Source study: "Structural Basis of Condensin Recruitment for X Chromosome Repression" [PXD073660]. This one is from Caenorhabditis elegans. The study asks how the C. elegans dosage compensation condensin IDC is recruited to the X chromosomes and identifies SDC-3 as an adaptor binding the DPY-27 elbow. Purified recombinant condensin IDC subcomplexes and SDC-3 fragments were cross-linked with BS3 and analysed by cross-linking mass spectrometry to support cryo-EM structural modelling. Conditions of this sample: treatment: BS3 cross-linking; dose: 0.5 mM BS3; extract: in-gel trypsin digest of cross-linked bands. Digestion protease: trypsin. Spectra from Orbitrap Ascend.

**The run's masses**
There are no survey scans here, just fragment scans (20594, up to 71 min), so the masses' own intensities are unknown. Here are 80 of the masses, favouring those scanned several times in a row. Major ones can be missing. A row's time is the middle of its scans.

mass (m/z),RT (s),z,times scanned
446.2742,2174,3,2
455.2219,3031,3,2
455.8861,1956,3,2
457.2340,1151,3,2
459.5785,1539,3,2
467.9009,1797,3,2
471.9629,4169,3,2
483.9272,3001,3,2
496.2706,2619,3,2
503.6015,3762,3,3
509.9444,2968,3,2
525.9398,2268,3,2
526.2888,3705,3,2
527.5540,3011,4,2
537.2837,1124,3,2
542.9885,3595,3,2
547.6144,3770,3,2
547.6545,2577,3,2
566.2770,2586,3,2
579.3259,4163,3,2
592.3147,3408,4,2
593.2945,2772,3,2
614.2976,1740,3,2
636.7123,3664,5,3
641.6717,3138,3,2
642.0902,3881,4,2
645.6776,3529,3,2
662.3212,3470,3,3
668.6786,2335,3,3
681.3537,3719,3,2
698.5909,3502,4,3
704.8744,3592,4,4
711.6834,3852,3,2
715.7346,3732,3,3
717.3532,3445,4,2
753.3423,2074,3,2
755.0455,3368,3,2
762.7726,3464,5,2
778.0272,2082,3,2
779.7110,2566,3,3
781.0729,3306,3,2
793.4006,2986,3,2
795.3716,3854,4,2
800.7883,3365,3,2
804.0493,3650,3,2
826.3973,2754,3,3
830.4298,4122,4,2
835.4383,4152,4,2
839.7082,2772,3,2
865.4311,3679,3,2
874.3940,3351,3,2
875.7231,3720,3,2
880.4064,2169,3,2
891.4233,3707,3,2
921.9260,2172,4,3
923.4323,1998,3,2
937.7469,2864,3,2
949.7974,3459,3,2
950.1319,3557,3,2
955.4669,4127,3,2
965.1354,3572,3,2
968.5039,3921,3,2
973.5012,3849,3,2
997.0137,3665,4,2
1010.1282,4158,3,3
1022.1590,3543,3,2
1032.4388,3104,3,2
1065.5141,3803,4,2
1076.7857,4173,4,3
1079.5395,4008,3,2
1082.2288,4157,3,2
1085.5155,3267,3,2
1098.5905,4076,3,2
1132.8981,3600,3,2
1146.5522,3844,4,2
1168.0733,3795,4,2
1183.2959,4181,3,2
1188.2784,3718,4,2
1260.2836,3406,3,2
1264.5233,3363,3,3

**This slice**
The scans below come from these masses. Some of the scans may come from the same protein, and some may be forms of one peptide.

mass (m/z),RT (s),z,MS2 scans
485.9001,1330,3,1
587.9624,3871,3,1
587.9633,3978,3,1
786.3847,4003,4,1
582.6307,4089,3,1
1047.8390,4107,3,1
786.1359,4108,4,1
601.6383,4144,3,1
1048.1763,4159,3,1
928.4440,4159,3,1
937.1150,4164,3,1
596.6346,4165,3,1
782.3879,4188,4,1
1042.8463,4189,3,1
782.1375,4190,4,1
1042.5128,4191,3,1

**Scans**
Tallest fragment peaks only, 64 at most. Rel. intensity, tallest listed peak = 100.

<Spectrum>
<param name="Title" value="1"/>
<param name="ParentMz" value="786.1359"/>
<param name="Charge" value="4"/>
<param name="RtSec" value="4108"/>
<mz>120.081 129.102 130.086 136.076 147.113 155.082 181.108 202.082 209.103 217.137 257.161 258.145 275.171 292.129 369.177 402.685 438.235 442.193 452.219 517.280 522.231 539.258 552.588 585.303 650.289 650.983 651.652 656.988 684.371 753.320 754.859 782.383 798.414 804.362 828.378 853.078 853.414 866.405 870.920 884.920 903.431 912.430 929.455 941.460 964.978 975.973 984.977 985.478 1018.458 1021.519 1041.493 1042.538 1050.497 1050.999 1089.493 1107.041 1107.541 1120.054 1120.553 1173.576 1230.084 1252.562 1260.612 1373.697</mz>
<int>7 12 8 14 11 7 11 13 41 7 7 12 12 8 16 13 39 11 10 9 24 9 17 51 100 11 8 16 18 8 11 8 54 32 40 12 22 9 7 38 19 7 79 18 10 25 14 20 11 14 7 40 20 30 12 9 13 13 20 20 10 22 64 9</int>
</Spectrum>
Explained peaks:
ion	m/z
y1 +K	147.113
y2 +Q	275.171
y3 +Y	438.235
y4 +F	585.303
y5 +V	684.371
y6 +N	798.414
y7 +M	929.455
y8 +L	1042.538
y9 +M	1173.576
y10 +S	1260.612
y11 +I	1373.697
y18^2	1120.054
b2 +HA	209.103
b5 +PTD	522.231
b6 +Q	650.289
b8 +PG	804.362
b8^2	402.685
b9 +V	903.431
b9^2	452.219
b10 +D	1018.458
b11 +A	1089.493
b12 +Y	1252.562
b14^2 +KQ	754.859
b15^2 +M(ox)	828.378
b15^3	552.588
b16^2 +L	884.920
b17^2 +I	941.460
b18^2 +S	984.977
b18^3	656.988
b19^2 +M	1050.497
b20^2 +L	1107.041
b23^3 +MNV	853.078
y1-18	129.102
y1-17	130.086
y2-18	257.161
y2-17	258.145
b18-18^2	975.973
b19-18^2	1041.493
a2	181.108
PG internal	155.082
YQ internal	292.129
PGVD internal	369.177
PTDQ internal	442.193
KQM(ox)L internal	517.280
imm. F	120.081
imm. Y	136.076
b23^3 isotope	853.414
b18^2 isotope	985.478
b19^2 isotope	1050.999
b20^2 isotope	1107.541
y18^2 isotope	1120.553
Proposed peptide: HAPTDQPGVDAYKQM(ox)LISMLMNVFYQK - 99%
Source protein: Condensin complex subunit capg-1 (capg-1, G5EFJ4)

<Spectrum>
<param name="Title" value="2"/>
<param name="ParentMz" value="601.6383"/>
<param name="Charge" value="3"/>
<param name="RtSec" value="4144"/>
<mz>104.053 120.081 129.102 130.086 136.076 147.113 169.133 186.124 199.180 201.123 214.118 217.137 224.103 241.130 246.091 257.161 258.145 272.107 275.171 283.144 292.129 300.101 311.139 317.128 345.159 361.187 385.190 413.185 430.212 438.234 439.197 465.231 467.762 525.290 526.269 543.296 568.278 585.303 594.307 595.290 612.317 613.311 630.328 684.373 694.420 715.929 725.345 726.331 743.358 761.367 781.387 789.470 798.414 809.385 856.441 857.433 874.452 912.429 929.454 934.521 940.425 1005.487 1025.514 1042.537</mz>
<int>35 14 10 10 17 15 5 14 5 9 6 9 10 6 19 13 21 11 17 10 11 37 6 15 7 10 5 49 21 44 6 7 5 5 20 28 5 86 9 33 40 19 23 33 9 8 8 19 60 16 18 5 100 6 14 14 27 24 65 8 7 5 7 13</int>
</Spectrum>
Relative to scan 1, the neutral mass is about 1338.62 Da lighter. Recurring here: that scan's y1, y2, y3, y4, y5, y6, y7 and y8.
Explained peaks:
ion	m/z
y1 +K	147.113
y2 +Q	275.171
y3 +Y	438.234
y4 +F	585.303
y5 +V	684.373
y6 +N	798.414
y7 +M	929.454
y7^2	465.231
y8 +L	1042.537
b2 +QM(cam)	317.128
b3 +L	430.212
b4 +I	543.296
b5 +S	630.328
b6 +M	761.367
b7 +L	874.452
b8 +M	1005.487
y1-18	129.102
y1-17	130.086
y2-18	257.161
y2-17	258.145
y4-17	568.278
y6-17	781.387
y7-17	912.429
y8-17	1025.514
b2-17	300.101
b3-17	413.185
b4-18	525.290
b4-17	526.269
b5-18	612.317
b6-18	743.358
b7-18	856.441
b7-17	857.433
NV-28 internal	186.124
IS internal	201.123
NV internal	214.118
MN internal	246.091
FY-28 internal	283.144
YQ internal	292.129
FY internal	311.139
MNV internal	345.159
NVF internal	361.187
FYQ internal	439.197
imm. M	104.053
imm. F	120.081
imm. Y	136.076
Proposed peptide: QM(cam)LISMLMNVFYQK - 65%; or (cam)-QMLISMLMNVFYQK - 10%
The site of the modification is ambiguous.
Source protein: Condensin complex subunit capg-1 (capg-1, G5EFJ4), if the peptide is right

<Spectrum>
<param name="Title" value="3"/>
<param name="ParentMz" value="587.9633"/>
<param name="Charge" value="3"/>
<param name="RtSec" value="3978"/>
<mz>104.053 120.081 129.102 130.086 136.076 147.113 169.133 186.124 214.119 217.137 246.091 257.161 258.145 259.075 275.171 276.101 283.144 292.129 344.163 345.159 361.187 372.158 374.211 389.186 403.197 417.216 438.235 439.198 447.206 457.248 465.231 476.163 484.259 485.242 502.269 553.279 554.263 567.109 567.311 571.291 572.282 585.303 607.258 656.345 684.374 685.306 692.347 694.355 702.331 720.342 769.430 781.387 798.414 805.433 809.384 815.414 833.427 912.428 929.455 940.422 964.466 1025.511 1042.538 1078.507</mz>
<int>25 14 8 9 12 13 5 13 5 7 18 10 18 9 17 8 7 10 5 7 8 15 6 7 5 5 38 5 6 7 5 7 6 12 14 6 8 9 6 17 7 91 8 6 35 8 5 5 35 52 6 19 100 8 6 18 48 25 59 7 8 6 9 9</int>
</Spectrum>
Compared with scan 1, this peptide measures about 1379.65 Da lighter. Recurring here: that scan's y1, y2, y3, y4, y5, y6, y7 and y8.
Explained peaks:
ion	m/z
y1 +K	147.113
y2 +Q	275.171
y3 +Y	438.235
y4 +F	585.303
y5 +V	684.374
y6 +N	798.414
y7 +M	929.455
y7^2	465.231
y8 +L	1042.538
b2 +QM(ox)	276.101
b3 +L	389.186
b4 +I	502.269
b6 +SM	720.342
b7 +L	833.427
b8 +M	964.466
b9 +N	1078.507
y1-18	129.102
y1-17	130.086
y2-18	257.161
y2-17	258.145
y6-17	781.387
y7-17	912.428
y8-17	1025.511
b2-17	259.075
b3-17	372.158
b4-18	484.259
b4-17	485.242
b5-18	571.291
b6-64	656.345
b6-18	702.331
b7-64	769.430
b7-18	815.414
a3	361.187
a6	692.347
a7	805.433
NV-28 internal	186.124
NV internal	214.119
MN internal	246.091
YQ internal	292.129
MNV internal	345.159
M(ox)LI internal	374.211
FYQ internal	439.198
imm. M	104.053
imm. F	120.081
imm. Y	136.076
Proposed peptide: QM(ox)LISMLMNVFYQK - 99%
Source protein: Condensin complex subunit capg-1 (capg-1, G5EFJ4)

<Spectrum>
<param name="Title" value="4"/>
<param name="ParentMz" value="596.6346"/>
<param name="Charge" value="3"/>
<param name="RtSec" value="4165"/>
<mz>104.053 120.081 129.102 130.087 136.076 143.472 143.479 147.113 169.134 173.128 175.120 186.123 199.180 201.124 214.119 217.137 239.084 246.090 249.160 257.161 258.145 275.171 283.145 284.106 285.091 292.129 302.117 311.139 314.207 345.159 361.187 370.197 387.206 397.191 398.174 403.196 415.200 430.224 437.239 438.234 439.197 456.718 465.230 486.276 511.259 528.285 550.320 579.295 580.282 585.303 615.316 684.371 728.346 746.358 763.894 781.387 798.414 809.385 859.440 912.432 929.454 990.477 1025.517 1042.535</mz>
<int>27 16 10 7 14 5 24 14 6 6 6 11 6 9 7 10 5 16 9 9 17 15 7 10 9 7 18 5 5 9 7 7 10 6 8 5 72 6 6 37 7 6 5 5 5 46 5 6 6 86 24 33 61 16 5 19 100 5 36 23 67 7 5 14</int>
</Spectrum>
Relative to scan 3, this peptide measures about 26.01 Da heavier. The peaks in common include scan 3's y2, y3, y4, y5, y6, y7, y7^2 and y8. Moved by the same mass: that scan's b2 to 302.117, b3 to 415.200, b4 to 528.285, b6 to 746.358, b7 to 859.440.
Explained peaks:
ion	m/z
y1 +K	147.113
y2 +Q	275.171
y3 +Y	438.234
y4 +F	585.303
y5 +V	684.371
y6 +N	798.414
y7 +M	929.454
y7^2	465.230
y8 +L	1042.535
b2 +(+26)-QM(ox)	302.117
b3 +L	415.200
b4 +I	528.285
b5 +S	615.316
b6 +M	746.358
b7 +L	859.440
b8 +M	990.477
y1-18	129.102
y1-17	130.087
y2-18	257.161
y2-17	258.145
y6-17	781.387
y7-17	912.432
y7-17^2	456.718
y8-17	1025.517
b2-18	284.106
b2-17	285.091
b3-18	397.191
b3-17	398.174
b4-17	511.259
b6-18	728.346
a3	387.206
IS-28 internal	173.128
NV-28 internal	186.123
IS internal	201.124
NV internal	214.119
MN internal	246.090
FY-28 internal	283.145
YQ internal	292.129
FY internal	311.139
LIS internal	314.207
MNV internal	345.159
NVF internal	361.187
FYQ internal	439.197
imm. M	104.053
imm. F	120.081
imm. Y	136.076
Proposed peptide: (+26)-QM(ox)LISMLMNVFYQK - 90%
Source protein: Condensin complex subunit capg-1 (capg-1, G5EFJ4)

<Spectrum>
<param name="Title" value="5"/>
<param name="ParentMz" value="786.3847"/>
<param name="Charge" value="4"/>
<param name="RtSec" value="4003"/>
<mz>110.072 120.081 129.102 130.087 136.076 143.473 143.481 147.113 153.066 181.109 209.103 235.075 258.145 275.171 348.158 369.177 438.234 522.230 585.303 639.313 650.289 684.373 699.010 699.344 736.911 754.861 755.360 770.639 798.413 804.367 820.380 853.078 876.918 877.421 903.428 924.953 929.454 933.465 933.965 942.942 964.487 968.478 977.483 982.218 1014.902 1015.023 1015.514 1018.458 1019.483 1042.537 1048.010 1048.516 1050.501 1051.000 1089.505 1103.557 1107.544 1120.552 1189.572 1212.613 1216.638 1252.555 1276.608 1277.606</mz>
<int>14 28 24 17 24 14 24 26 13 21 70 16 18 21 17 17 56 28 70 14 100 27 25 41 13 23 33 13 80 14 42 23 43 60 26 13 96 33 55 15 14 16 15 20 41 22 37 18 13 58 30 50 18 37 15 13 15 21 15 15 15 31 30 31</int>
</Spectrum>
Explained peaks:
ion	m/z
y1 +K	147.113
y2 +Q	275.171
y3 +Y	438.234
y4 +F	585.303
y5 +V	684.373
y6 +N	798.413
y7 +M	929.454
y8 +L	1042.537
y9 +M(ox)	1189.572
y10 +S	1276.608
b2 +HA	209.103
b5 +PTD	522.230
b6 +Q	650.289
b8 +PG	804.367
b9 +V	903.428
b10 +D	1018.458
b11 +A	1089.505
b12 +Y	1252.555
b14^2 +KQ	754.861
b15^2 +M	820.380
b16^2 +L	876.918
b17^2 +I	933.465
b19^2 +SM(ox)	1050.501
b23^3	853.078
y1-18	129.102
y1-17	130.087
y2-17	258.145
y10-64	1212.613
b17-17^2	924.953
a2	181.109
SM(ox) internal	235.075
ISM(ox) internal	348.158
PGVD internal	369.177
imm. H	110.072
imm. F	120.081
imm. Y	136.076
b14^2 isotope	755.360
b16^2 isotope	877.421
b17^2 isotope	933.965
b19^2 isotope	1051.000
y10 isotope	1277.606
Proposed peptide: HAPTDQPGVDAYKQMLISM(ox)LMNVFYQK via the M+1 peak - 90%
Source protein: Condensin complex subunit capg-1 (capg-1, G5EFJ4)

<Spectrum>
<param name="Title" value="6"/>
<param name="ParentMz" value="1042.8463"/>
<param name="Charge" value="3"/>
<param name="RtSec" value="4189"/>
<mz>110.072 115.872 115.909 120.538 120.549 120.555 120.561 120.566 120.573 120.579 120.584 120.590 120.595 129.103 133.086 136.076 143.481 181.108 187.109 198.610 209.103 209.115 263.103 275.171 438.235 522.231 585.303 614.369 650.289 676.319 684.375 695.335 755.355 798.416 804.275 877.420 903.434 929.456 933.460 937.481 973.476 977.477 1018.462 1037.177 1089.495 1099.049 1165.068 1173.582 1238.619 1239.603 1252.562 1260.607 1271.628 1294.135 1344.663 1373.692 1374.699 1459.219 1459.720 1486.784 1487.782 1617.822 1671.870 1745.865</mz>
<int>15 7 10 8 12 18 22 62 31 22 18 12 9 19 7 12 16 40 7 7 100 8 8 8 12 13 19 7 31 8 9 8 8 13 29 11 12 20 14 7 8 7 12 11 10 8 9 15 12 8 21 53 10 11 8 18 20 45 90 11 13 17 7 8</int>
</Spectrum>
Explained peaks:
ion	m/z
y2 +QK	275.171
y3 +Y	438.235
y4 +F	585.303
y5 +V	684.375
y6 +N	798.416
y7 +M	929.456
y9 +ML	1173.582
y10 +S	1260.607
y11 +I	1373.692
y12 +L	1486.784
y13 +M	1617.822
y14 +Q	1745.865
y15^2 +K	937.481
y21^2	1238.619
y25^2	1459.219
b2 +HA	209.103
b5 +PTD	522.231
b6 +Q	650.289
b9 +PGV	903.434
b10 +D	1018.462
b11 +A	1089.495
b12 +Y	1252.562
b17^2	933.460
b20^2 +SML	1099.049
b24^2	1344.663
y1-18	129.103
y22-17^2	1294.135
a2	181.108
imm. H	110.072
imm. Y	136.076
y11 isotope	1374.699
y25^2 isotope	1459.720
y12 isotope	1487.782
Proposed peptide: HAPTDQPGVDAYKQMLISMLMNVFYQK via the M+1 peak - 99%
Source protein: Condensin complex subunit capg-1 (capg-1, G5EFJ4)

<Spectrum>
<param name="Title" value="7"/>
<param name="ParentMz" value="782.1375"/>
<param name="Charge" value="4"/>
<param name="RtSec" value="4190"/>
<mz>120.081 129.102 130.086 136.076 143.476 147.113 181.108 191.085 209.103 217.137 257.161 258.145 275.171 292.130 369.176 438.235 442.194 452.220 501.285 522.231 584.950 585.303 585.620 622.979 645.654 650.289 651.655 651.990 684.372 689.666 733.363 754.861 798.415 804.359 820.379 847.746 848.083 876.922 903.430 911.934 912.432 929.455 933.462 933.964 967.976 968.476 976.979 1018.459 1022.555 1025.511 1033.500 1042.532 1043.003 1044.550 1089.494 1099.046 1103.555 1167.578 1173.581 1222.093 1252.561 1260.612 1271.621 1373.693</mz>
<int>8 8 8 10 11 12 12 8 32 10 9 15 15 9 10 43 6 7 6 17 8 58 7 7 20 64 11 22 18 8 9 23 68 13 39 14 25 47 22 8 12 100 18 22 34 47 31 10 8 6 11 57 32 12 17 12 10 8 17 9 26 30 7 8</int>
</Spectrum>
Compared with scan 1, this peptide measures about 15.99 Da lighter. Recurring here: that scan's y4, y5, y6, y7, y8, y9, y10 and y11. Moved by the same mass, divided by the ion's charge: scan 1's b15^2 to 820.379, b16^2 to 876.922, b17^2 to 933.462, b18^2 to 976.979, b18^3 to 651.655.
Explained peaks:
ion	m/z
y1 +K	147.113
y2 +Q	275.171
y3 +Y	438.235
y4 +F	585.303
y5 +V	684.372
y6 +N	798.415
y7 +M	929.455
y8 +L	1042.532
y9 +M	1173.581
y10 +S	1260.612
y11 +I	1373.693
b2 +HA	209.103
b5 +PTD	522.231
b6 +Q	650.289
b8 +PG	804.359
b9 +V	903.430
b9^2	452.220
b10 +D	1018.459
b11 +A	1089.494
b12 +Y	1252.561
b14^2 +KQ	754.861
b15^2 +M	820.379
b16^2 +L	876.922
b16^3	584.950
b17^2 +I	933.462
b18^2 +S	976.979
b18^3	651.655
b20^2 +ML	1099.046
b23^3 +MNV	847.746
y1-18	129.102
y1-17	130.086
y2-18	257.161
y2-17	258.145
y7-17	912.432
y8-17	1025.511
b18-18^2	967.976
b19-18^2	1033.500
a2	181.108
YQ internal	292.130
PGVD internal	369.176
PTDQ internal	442.194
KQML internal	501.285
imm. F	120.081
imm. Y	136.076
b18^3 isotope	651.990
b23^3 isotope	848.083
b17^2 isotope	933.964
b18-18^2 isotope	968.476
Proposed peptide: HAPTDQPGVDAYKQMLISMLMNVFYQK - 99%
Source protein: Condensin complex subunit capg-1 (capg-1, G5EFJ4)

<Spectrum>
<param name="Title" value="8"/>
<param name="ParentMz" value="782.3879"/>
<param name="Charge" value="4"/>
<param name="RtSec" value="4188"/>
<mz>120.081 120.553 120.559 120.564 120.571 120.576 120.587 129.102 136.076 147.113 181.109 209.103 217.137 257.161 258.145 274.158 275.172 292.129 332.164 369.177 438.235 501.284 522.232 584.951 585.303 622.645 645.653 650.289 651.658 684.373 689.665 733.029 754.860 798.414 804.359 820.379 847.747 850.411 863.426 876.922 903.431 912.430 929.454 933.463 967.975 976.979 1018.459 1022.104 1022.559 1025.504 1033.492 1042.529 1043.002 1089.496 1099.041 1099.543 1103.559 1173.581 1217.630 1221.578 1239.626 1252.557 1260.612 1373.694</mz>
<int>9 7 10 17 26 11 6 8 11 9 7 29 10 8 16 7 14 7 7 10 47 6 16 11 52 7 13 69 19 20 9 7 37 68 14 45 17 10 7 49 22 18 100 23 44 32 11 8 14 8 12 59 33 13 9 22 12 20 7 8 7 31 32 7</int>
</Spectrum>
Explained peaks:
ion	m/z
y1 +K	147.113
y2 +Q	275.172
y3 +Y	438.235
y4 +F	585.303
y5 +V	684.373
y6 +N	798.414
y7 +M	929.454
y9 +ML	1173.581
y10 +S	1260.612
y11 +I	1373.694
b2 +HA	209.103
b5 +PTD	522.232
b6 +Q	650.289
b8 +PG	804.359
b9 +V	903.431
b10 +D	1018.459
b11 +A	1089.496
b12 +Y	1252.557
b14^2 +KQ	754.860
b15^2 +M	820.379
b16^2 +L	876.922
b16^3	584.951
b17^2 +I	933.463
b17^3	622.645
b18^2 +S	976.979
b18^3	651.658
b20^2 +ML	1099.041
b20^3	733.029
b22^2 +MN	1221.578
b23^3 +V	847.747
y1-18	129.102
y2-18	257.161
y2-17	258.145
y7-17	912.430
y8-17	1025.504
b18-18^2	967.975
b19-18^2	1033.492
a2	181.109
YQ internal	292.129
ISM internal	332.164
PGVD internal	369.177
KQML internal	501.284
imm. F	120.081
imm. Y	136.076
b20^2 isotope	1099.543
Proposed peptide: HAPTDQPGVDAYKQMLISMLMNVFYQK via the M+1 peak - 99%
Source protein: Condensin complex subunit capg-1 (capg-1, G5EFJ4)

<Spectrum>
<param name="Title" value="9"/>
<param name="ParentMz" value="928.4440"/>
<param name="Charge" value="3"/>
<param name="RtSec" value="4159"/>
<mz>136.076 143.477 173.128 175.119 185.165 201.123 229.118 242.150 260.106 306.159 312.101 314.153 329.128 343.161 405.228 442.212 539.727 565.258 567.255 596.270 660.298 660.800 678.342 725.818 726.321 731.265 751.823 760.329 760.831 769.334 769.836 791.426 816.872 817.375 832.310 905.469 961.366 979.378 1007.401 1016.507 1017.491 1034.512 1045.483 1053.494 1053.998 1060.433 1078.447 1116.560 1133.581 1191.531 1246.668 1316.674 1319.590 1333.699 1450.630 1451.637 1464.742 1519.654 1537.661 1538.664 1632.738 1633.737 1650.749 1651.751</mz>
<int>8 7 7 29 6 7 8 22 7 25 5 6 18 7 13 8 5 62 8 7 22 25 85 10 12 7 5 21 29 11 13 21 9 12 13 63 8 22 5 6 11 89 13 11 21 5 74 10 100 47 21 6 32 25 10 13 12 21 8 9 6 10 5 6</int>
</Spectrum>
Explained peaks:
ion	m/z
y1 +R	175.119
y2 +M	306.159
y3 +V	405.228
y4 +C(cam)	565.258
y5 +I	678.342
y6 +I	791.426
y7 +N	905.469
y8 +E	1034.512
y9 +V	1133.581
y10 +I	1246.668
y11 +S	1333.699
y12 +M	1464.742
b6	731.265
b7 +T	832.310
b8 +F	979.378
b9 +V	1078.447
b9^2	539.727
b10 +L	1191.531
b10^2	596.270
b11 +Q	1319.590
b11^2	660.298
b12 +M	1450.630
b12^2	725.818
b13 +S	1537.661
b13^2	769.334
b14 +I	1650.749
b18^2	1053.494
y8-18	1016.507
y8-17	1017.491
y9-17	1116.560
y11-17	1316.674
b8-18	961.366
b9-18	1060.433
b13-18	1519.654
b13-18^2	760.329
b14-18	1632.738
b14-18^2	816.872
SI-28 internal	173.128
SI internal	201.123
VE internal	229.118
LQ internal	242.150
QM internal	260.106
VEN internal	343.161
imm. Y	136.076
b11^2 isotope	660.800
b12^2 isotope	726.321
b13-18^2 isotope	760.831
b13^2 isotope	769.836
b14-18^2 isotope	817.375
b18^2 isotope	1053.998
b12 isotope	1451.637
b13 isotope	1538.664
b14-18 isotope	1633.737
b14 isotope	1651.751
Proposed peptide: ADYEDHTFVLQMSIVENIIC(cam)VMR - 99%
Source protein: Condensin complex subunit capg-1 (capg-1, G5EFJ4)

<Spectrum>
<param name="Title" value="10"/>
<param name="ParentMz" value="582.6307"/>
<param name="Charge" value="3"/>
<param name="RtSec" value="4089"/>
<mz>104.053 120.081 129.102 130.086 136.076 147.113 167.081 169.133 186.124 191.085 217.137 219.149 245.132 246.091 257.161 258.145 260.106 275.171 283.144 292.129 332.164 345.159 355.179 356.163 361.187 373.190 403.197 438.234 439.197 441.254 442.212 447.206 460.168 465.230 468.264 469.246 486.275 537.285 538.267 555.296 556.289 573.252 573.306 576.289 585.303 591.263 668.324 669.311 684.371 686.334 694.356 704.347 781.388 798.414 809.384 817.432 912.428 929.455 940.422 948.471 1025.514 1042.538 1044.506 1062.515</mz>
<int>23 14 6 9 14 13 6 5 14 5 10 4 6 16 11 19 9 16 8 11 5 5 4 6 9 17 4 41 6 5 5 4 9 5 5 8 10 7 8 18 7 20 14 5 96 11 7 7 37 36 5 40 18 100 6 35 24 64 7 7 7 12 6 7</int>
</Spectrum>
Relative to scan 3, this peptide measures about 16.00 Da lighter. Recurring here: scan 3's y2, y3, y4, y5, y6, y7, y7^2 and y8. Moved by the same mass: scan 3's b2 to 260.106, b3 to 373.190, b4 to 486.275, b6 to 704.347, b7 to 817.432.
Explained peaks:
ion	m/z
y1 +K	147.113
y2 +Q	275.171
y3 +Y	438.234
y4 +F	585.303
y5 +V	684.371
y6 +N	798.414
y7 +M	929.455
y7^2	465.230
y8 +L	1042.538
b2 +QM	260.106
b3 +L	373.190
b4 +I	486.275
b5 +S	573.306
b6 +M	704.347
b7 +L	817.432
b8 +M	948.471
b9 +N	1062.515
y1-18	129.102
y1-17	130.086
y2-18	257.161
y2-17	258.145
y6-17	781.388
y7-17	912.428
y8-17	1025.514
b3-18	355.179
b3-17	356.163
b4-18	468.264
b4-17	469.246
b5-18	555.296
b6-18	686.334
b9-18	1044.506
ML-28 internal	217.137
ML internal	245.132
MN internal	246.091
YQ internal	292.129
ISM internal	332.164
MNV internal	345.159
NVF internal	361.187
FYQ internal	439.197
VFYQ internal	538.267
imm. M	104.053
imm. F	120.081
imm. Y	136.076
Proposed peptide: QMLISMLMNVFYQK - 99%
Source protein: Condensin complex subunit capg-1 (capg-1, G5EFJ4)

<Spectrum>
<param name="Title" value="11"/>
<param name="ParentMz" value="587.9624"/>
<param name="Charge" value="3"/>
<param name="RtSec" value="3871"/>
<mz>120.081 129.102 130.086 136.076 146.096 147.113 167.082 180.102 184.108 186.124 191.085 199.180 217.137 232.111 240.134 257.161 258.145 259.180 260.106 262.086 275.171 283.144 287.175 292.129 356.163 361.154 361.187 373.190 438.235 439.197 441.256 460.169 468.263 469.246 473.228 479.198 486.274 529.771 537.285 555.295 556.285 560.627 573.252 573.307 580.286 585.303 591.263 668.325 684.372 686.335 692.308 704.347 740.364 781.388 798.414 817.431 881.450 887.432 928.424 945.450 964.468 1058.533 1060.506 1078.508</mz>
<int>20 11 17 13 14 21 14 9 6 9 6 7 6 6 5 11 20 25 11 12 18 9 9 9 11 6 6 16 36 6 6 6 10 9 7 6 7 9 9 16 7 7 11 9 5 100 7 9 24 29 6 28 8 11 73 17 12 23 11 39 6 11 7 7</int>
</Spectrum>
Same precursor as scan 3, but 2 min earlier. A modification may sit on another residue here, which would move the fragments between the two sites. Recurring here: that scan's b8, b9, y1, y2, y3, y4, y5 and y6.
Explained peaks:
ion	m/z
y1 +K	147.113
y2 +Q	275.171
y3 +Y	438.235
y4 +F	585.303
y5 +V	684.372
y6 +N	798.414
y7 +M(ox)	945.450
y7^2	473.228
y8 +L	1058.533
y8^2	529.771
b2 +QM	260.106
b3 +L	373.190
b4 +I	486.274
b5 +S	573.307
b6 +M	704.347
b7 +L	817.431
b8 +M(ox)	964.468
b9 +N	1078.508
y1-18	129.102
y1-17	130.086
y2-18	257.161
y2-17	258.145
y6-17	781.388
y7-64	881.450
y7-17	928.424
b3-17	356.163
b4-18	468.263
b4-17	469.246
b5-18	555.295
b5-17	556.285
b6-18	686.335
b9-18	1060.506
a2	232.111
M(ox)N internal	262.086
YQ internal	292.129
M(ox)NV internal	361.154
NVF internal	361.187
FYQ internal	439.197
SMLM(ox) internal	479.198
imm. F	120.081
imm. Y	136.076
Proposed peptide: QMLISMLM(ox)NVFYQK - 99%
Source protein: Condensin complex subunit capg-1 (capg-1, G5EFJ4)

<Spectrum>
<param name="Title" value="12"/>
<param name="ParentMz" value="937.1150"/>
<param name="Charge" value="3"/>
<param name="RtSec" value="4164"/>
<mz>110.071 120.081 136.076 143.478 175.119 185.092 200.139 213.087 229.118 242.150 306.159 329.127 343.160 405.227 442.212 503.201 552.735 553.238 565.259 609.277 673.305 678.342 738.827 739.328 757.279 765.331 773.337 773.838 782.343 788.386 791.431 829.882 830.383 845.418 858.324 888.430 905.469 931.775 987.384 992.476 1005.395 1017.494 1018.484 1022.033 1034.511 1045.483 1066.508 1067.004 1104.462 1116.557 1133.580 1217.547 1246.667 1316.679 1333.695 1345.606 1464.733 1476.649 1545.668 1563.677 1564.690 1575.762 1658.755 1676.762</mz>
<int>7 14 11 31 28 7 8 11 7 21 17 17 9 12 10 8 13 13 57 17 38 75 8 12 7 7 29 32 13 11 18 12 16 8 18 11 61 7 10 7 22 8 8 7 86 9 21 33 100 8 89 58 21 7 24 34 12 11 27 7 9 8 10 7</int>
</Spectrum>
Explained peaks: nothing assigned
Proposed peptide: no confident match

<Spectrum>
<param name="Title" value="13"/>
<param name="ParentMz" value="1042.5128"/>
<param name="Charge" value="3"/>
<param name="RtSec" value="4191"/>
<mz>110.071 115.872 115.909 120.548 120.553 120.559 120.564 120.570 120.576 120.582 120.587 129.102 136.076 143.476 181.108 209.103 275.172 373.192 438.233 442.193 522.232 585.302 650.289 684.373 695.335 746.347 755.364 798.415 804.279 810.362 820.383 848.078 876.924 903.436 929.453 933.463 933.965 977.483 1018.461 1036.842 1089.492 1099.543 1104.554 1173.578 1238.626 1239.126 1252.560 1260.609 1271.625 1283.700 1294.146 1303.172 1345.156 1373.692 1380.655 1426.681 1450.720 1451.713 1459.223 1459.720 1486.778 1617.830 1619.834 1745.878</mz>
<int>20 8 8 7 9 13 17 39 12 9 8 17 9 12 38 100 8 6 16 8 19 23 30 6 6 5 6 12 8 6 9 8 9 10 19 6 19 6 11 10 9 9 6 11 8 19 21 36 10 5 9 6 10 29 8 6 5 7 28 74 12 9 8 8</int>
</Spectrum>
Same neutral mass as scan 7, in a different charge state and at about the same time. Recurring here: scan 7's y3, y4, y5, y6, y7, y9, y10 and y11.
Explained peaks:
ion	m/z
y2 +QK	275.172
y3 +Y	438.233
y4 +F	585.302
y5 +V	684.373
y6 +N	798.415
y7 +M	929.453
y9 +ML	1173.578
y10 +S	1260.609
y11 +I	1373.692
y12 +L	1486.778
y13 +M	1617.830
y14 +Q	1745.878
y21^2	1238.626
y25^2	1459.223
b2 +HA	209.103
b5 +PTD	522.232
b6 +Q	650.289
b9 +PGV	903.436
b10 +D	1018.461
b11 +A	1089.492
b12 +Y	1252.560
b13 +K	1380.655
b15^2 +QM	820.383
b16^2 +L	876.924
b17^2 +I	933.463
y1-18	129.102
y22-17^2	1294.146
y25-17^2	1450.720
b14-17^2	746.347
a2	181.108
parent-17^3	1036.842
QML internal	373.192
PTDQ internal	442.193
imm. H	110.071
imm. Y	136.076
y21^2 isotope	1239.126
y25^2 isotope	1459.720
Proposed peptide: HAPTDQPGVDAYKQMLISMLMNVFYQK - 99%
Source protein: Condensin complex subunit capg-1 (capg-1, G5EFJ4)

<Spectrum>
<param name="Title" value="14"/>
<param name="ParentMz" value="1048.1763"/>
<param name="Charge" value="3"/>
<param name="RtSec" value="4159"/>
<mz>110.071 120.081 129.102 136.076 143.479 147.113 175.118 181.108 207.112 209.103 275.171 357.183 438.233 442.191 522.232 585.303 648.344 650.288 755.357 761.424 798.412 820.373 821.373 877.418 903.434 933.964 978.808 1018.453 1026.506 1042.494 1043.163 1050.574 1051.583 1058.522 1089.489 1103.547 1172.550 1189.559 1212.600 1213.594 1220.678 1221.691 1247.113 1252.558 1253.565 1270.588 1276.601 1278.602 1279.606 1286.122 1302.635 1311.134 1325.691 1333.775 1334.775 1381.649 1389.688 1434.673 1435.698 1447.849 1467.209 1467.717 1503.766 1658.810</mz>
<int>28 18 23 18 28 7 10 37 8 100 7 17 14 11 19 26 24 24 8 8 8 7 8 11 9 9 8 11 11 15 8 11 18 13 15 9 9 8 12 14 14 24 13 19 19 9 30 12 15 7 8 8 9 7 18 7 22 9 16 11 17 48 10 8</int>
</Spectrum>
Relative to scan 1, this peptide measures about 0.99 Da heavier. Shared peaks include that scan's b10, b11, b12, y1, y2, y3, y4 and y6. Moved by the same mass, divided by the ion's charge: that scan's b14^2 to 755.357.
Explained peaks:
ion	m/z
y1 +K	147.113
y2 +Q	275.171
y3 +Y	438.233
y4 +F	585.303
y6 +NV	798.412
y8 +LM(ox)	1058.522
y9 +M	1189.559
y10 +S	1276.601
y11 +I	1389.688
y21^2	1247.113
y22^2 +Q	1311.134
y25^2 +PTD	1467.717
y25^3	978.808
b2 +HA	209.103
b5 +PTD	522.232
b6 +Q	650.288
b9 +PGV	903.434
b10 +D	1018.453
b11 +A	1089.489
b12 +Y	1252.558
b14^2 +KQ(deam)	755.357
b16^2 +ML	877.418
b17^2 +I	933.964
b23^2	1279.606
b25^2 +FY	1434.673
y1-18	129.102
y9-17	1172.550
y10-64	1212.600
y11-64	1325.691
y22-17^2	1302.635
y25-64^2	1435.698
b23-18^2	1270.588
a2	181.108
parent-17^3	1042.494
PTDQ internal	442.191
imm. H	110.071
imm. F	120.081
imm. Y	136.076
y10-64 isotope	1213.594
b12 isotope	1253.565
Proposed peptide: HAPTDQPGVDAYKQ(deam)MLISMLM(ox)NVFYQK - 90%
Source protein: Condensin complex subunit capg-1 (capg-1, G5EFJ4)

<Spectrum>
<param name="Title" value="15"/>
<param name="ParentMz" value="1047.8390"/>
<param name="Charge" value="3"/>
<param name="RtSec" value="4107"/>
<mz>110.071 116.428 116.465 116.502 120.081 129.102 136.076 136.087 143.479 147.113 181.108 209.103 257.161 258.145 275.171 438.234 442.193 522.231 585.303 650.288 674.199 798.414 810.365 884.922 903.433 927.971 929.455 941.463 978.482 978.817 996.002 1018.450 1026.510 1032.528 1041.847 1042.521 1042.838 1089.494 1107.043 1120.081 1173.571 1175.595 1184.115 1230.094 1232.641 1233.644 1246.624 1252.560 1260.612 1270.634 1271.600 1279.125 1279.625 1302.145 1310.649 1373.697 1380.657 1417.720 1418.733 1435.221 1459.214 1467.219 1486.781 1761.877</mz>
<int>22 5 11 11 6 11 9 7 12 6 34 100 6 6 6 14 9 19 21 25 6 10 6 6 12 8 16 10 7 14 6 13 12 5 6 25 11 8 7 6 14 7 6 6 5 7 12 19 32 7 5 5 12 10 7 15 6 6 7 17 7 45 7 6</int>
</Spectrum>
The same neutral mass as scan 1, at another charge and at about the same time. Shared peaks include that scan's y2, y3, y4, y6, y7, y9, y10 and y11.
Explained peaks:
ion	m/z
y1 +K	147.113
y2 +Q	275.171
y3 +Y	438.234
y4 +F	585.303
y6 +NV	798.414
y7 +M	929.455
y9 +ML	1173.571
y10 +S	1260.612
y11 +I	1373.697
y12 +L	1486.781
y14 +QM(ox)	1761.877
y21^2	1246.624
y22^2 +Q	1310.649
y25^2 +PTD	1467.219
y25^3	978.482
b2 +HA	209.103
b5 +PTD	522.231
b6 +Q	650.288
b9 +PGV	903.433
b10 +D	1018.450
b11 +A	1089.494
b12 +Y	1252.560
b13 +K	1380.657
b16^2 +QM(ox)L	884.922
b17^2 +I	941.463
b20^2 +SML	1107.043
b23^2 +MNV	1279.125
y1-18	129.102
y2-18	257.161
y2-17	258.145
y22-17^2	1302.145
y25-64^2	1435.221
a2	181.108
parent-64^3	1026.510
parent-18^3	1041.847
PTDQ internal	442.193
imm. H	110.071
imm. F	120.081
imm. Y	136.076
y25^3 isotope	978.817
b23^2 isotope	1279.625
Proposed peptide: HAPTDQPGVDAYKQM(ox)LISMLMNVFYQK - 90%
Source protein: Condensin complex subunit capg-1 (capg-1, G5EFJ4)

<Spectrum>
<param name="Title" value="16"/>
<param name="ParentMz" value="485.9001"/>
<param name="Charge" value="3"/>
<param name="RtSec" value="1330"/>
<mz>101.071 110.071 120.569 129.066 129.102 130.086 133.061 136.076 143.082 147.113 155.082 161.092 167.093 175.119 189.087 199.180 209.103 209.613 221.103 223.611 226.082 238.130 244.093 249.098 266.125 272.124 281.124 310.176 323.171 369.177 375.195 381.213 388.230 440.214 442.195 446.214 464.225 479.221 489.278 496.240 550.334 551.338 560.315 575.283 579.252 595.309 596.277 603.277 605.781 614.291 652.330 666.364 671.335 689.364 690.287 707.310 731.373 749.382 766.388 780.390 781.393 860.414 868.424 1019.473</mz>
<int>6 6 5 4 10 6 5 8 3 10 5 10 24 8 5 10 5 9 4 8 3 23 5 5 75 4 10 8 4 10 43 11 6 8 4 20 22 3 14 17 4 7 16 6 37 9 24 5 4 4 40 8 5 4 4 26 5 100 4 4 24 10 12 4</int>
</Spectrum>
Explained peaks:
ion	m/z
y1 +K	147.113
y2 +Y	310.176
y3 +A	381.213
y4 +D	496.240
y5 +V	595.309
y6 +G	652.330
y7 +P	749.382
y7^2	375.195
b2 +H(cam)A	266.125
b4 +PT	464.225
b5 +D	579.252
b6 +Q	707.310
y1-18	129.102
y1-17	130.086
y7-18	731.373
y8-17	860.414
b4-18	446.214
b4-18^2	223.611
b5-18^2	281.124
b6-17	690.287
a1	167.093
a2	238.130
PG internal	155.082
DQ internal	244.093
GVD internal	272.124
PGVD internal	369.177
PGVDA internal	440.214
PTDQ internal	442.195
PGVDAY internal	603.277
imm. Q	101.071
imm. H	110.071
imm. Y	136.076
Proposed peptide: H(cam)APTDQPGVDAYK - 35%; or (cam)-HAPTDQPGVDAYK - 35%
The site of the modification is ambiguous.
Source protein: Condensin complex subunit capg-1 (capg-1, G5EFJ4), if the peptide is right

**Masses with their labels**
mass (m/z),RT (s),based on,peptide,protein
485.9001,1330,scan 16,H(cam)APTDQPGVDAYK (only a guess),"capg-1, if the peptide is right"
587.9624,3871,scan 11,QMLISMLM(ox)NVFYQK,capg-1
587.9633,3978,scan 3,QM(ox)LISMLMNVFYQK,capg-1
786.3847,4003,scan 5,HAPTDQPGVDAYKQMLISM(ox)LMNVFYQK via the M+1 peak,capg-1
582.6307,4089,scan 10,QMLISMLMNVFYQK,capg-1
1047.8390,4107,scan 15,HAPTDQPGVDAYKQM(ox)LISMLMNVFYQK,capg-1
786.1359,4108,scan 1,HAPTDQPGVDAYKQM(ox)LISMLMNVFYQK,capg-1
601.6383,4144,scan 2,QM(cam)LISMLMNVFYQK (uncertain),"capg-1, if the peptide is right"
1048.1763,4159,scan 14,HAPTDQPGVDAYKQ(deam)MLISMLM(ox)NVFYQK,capg-1
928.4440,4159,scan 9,ADYEDHTFVLQMSIVENIIC(cam)VMR,capg-1
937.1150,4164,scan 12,unassigned,-
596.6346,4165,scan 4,(+26)-QM(ox)LISMLMNVFYQK,capg-1
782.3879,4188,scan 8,HAPTDQPGVDAYKQMLISMLMNVFYQK via the M+1 peak,capg-1
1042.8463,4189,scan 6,HAPTDQPGVDAYKQMLISMLMNVFYQK via the M+1 peak,capg-1
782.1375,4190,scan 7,HAPTDQPGVDAYKQMLISMLMNVFYQK,capg-1
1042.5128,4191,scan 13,HAPTDQPGVDAYKQMLISMLMNVFYQK,capg-1

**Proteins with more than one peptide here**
- Scans 1, 3, 4, 5, 6, 7, 8, 9, 10, 11, 13, 14 and 15: 3 peptides of Condensin complex subunit capg-1 (capg-1, G5EFJ4). These scans cover residues 561-610 of its 1153 residues. Scans 2 and 16 may belong here too.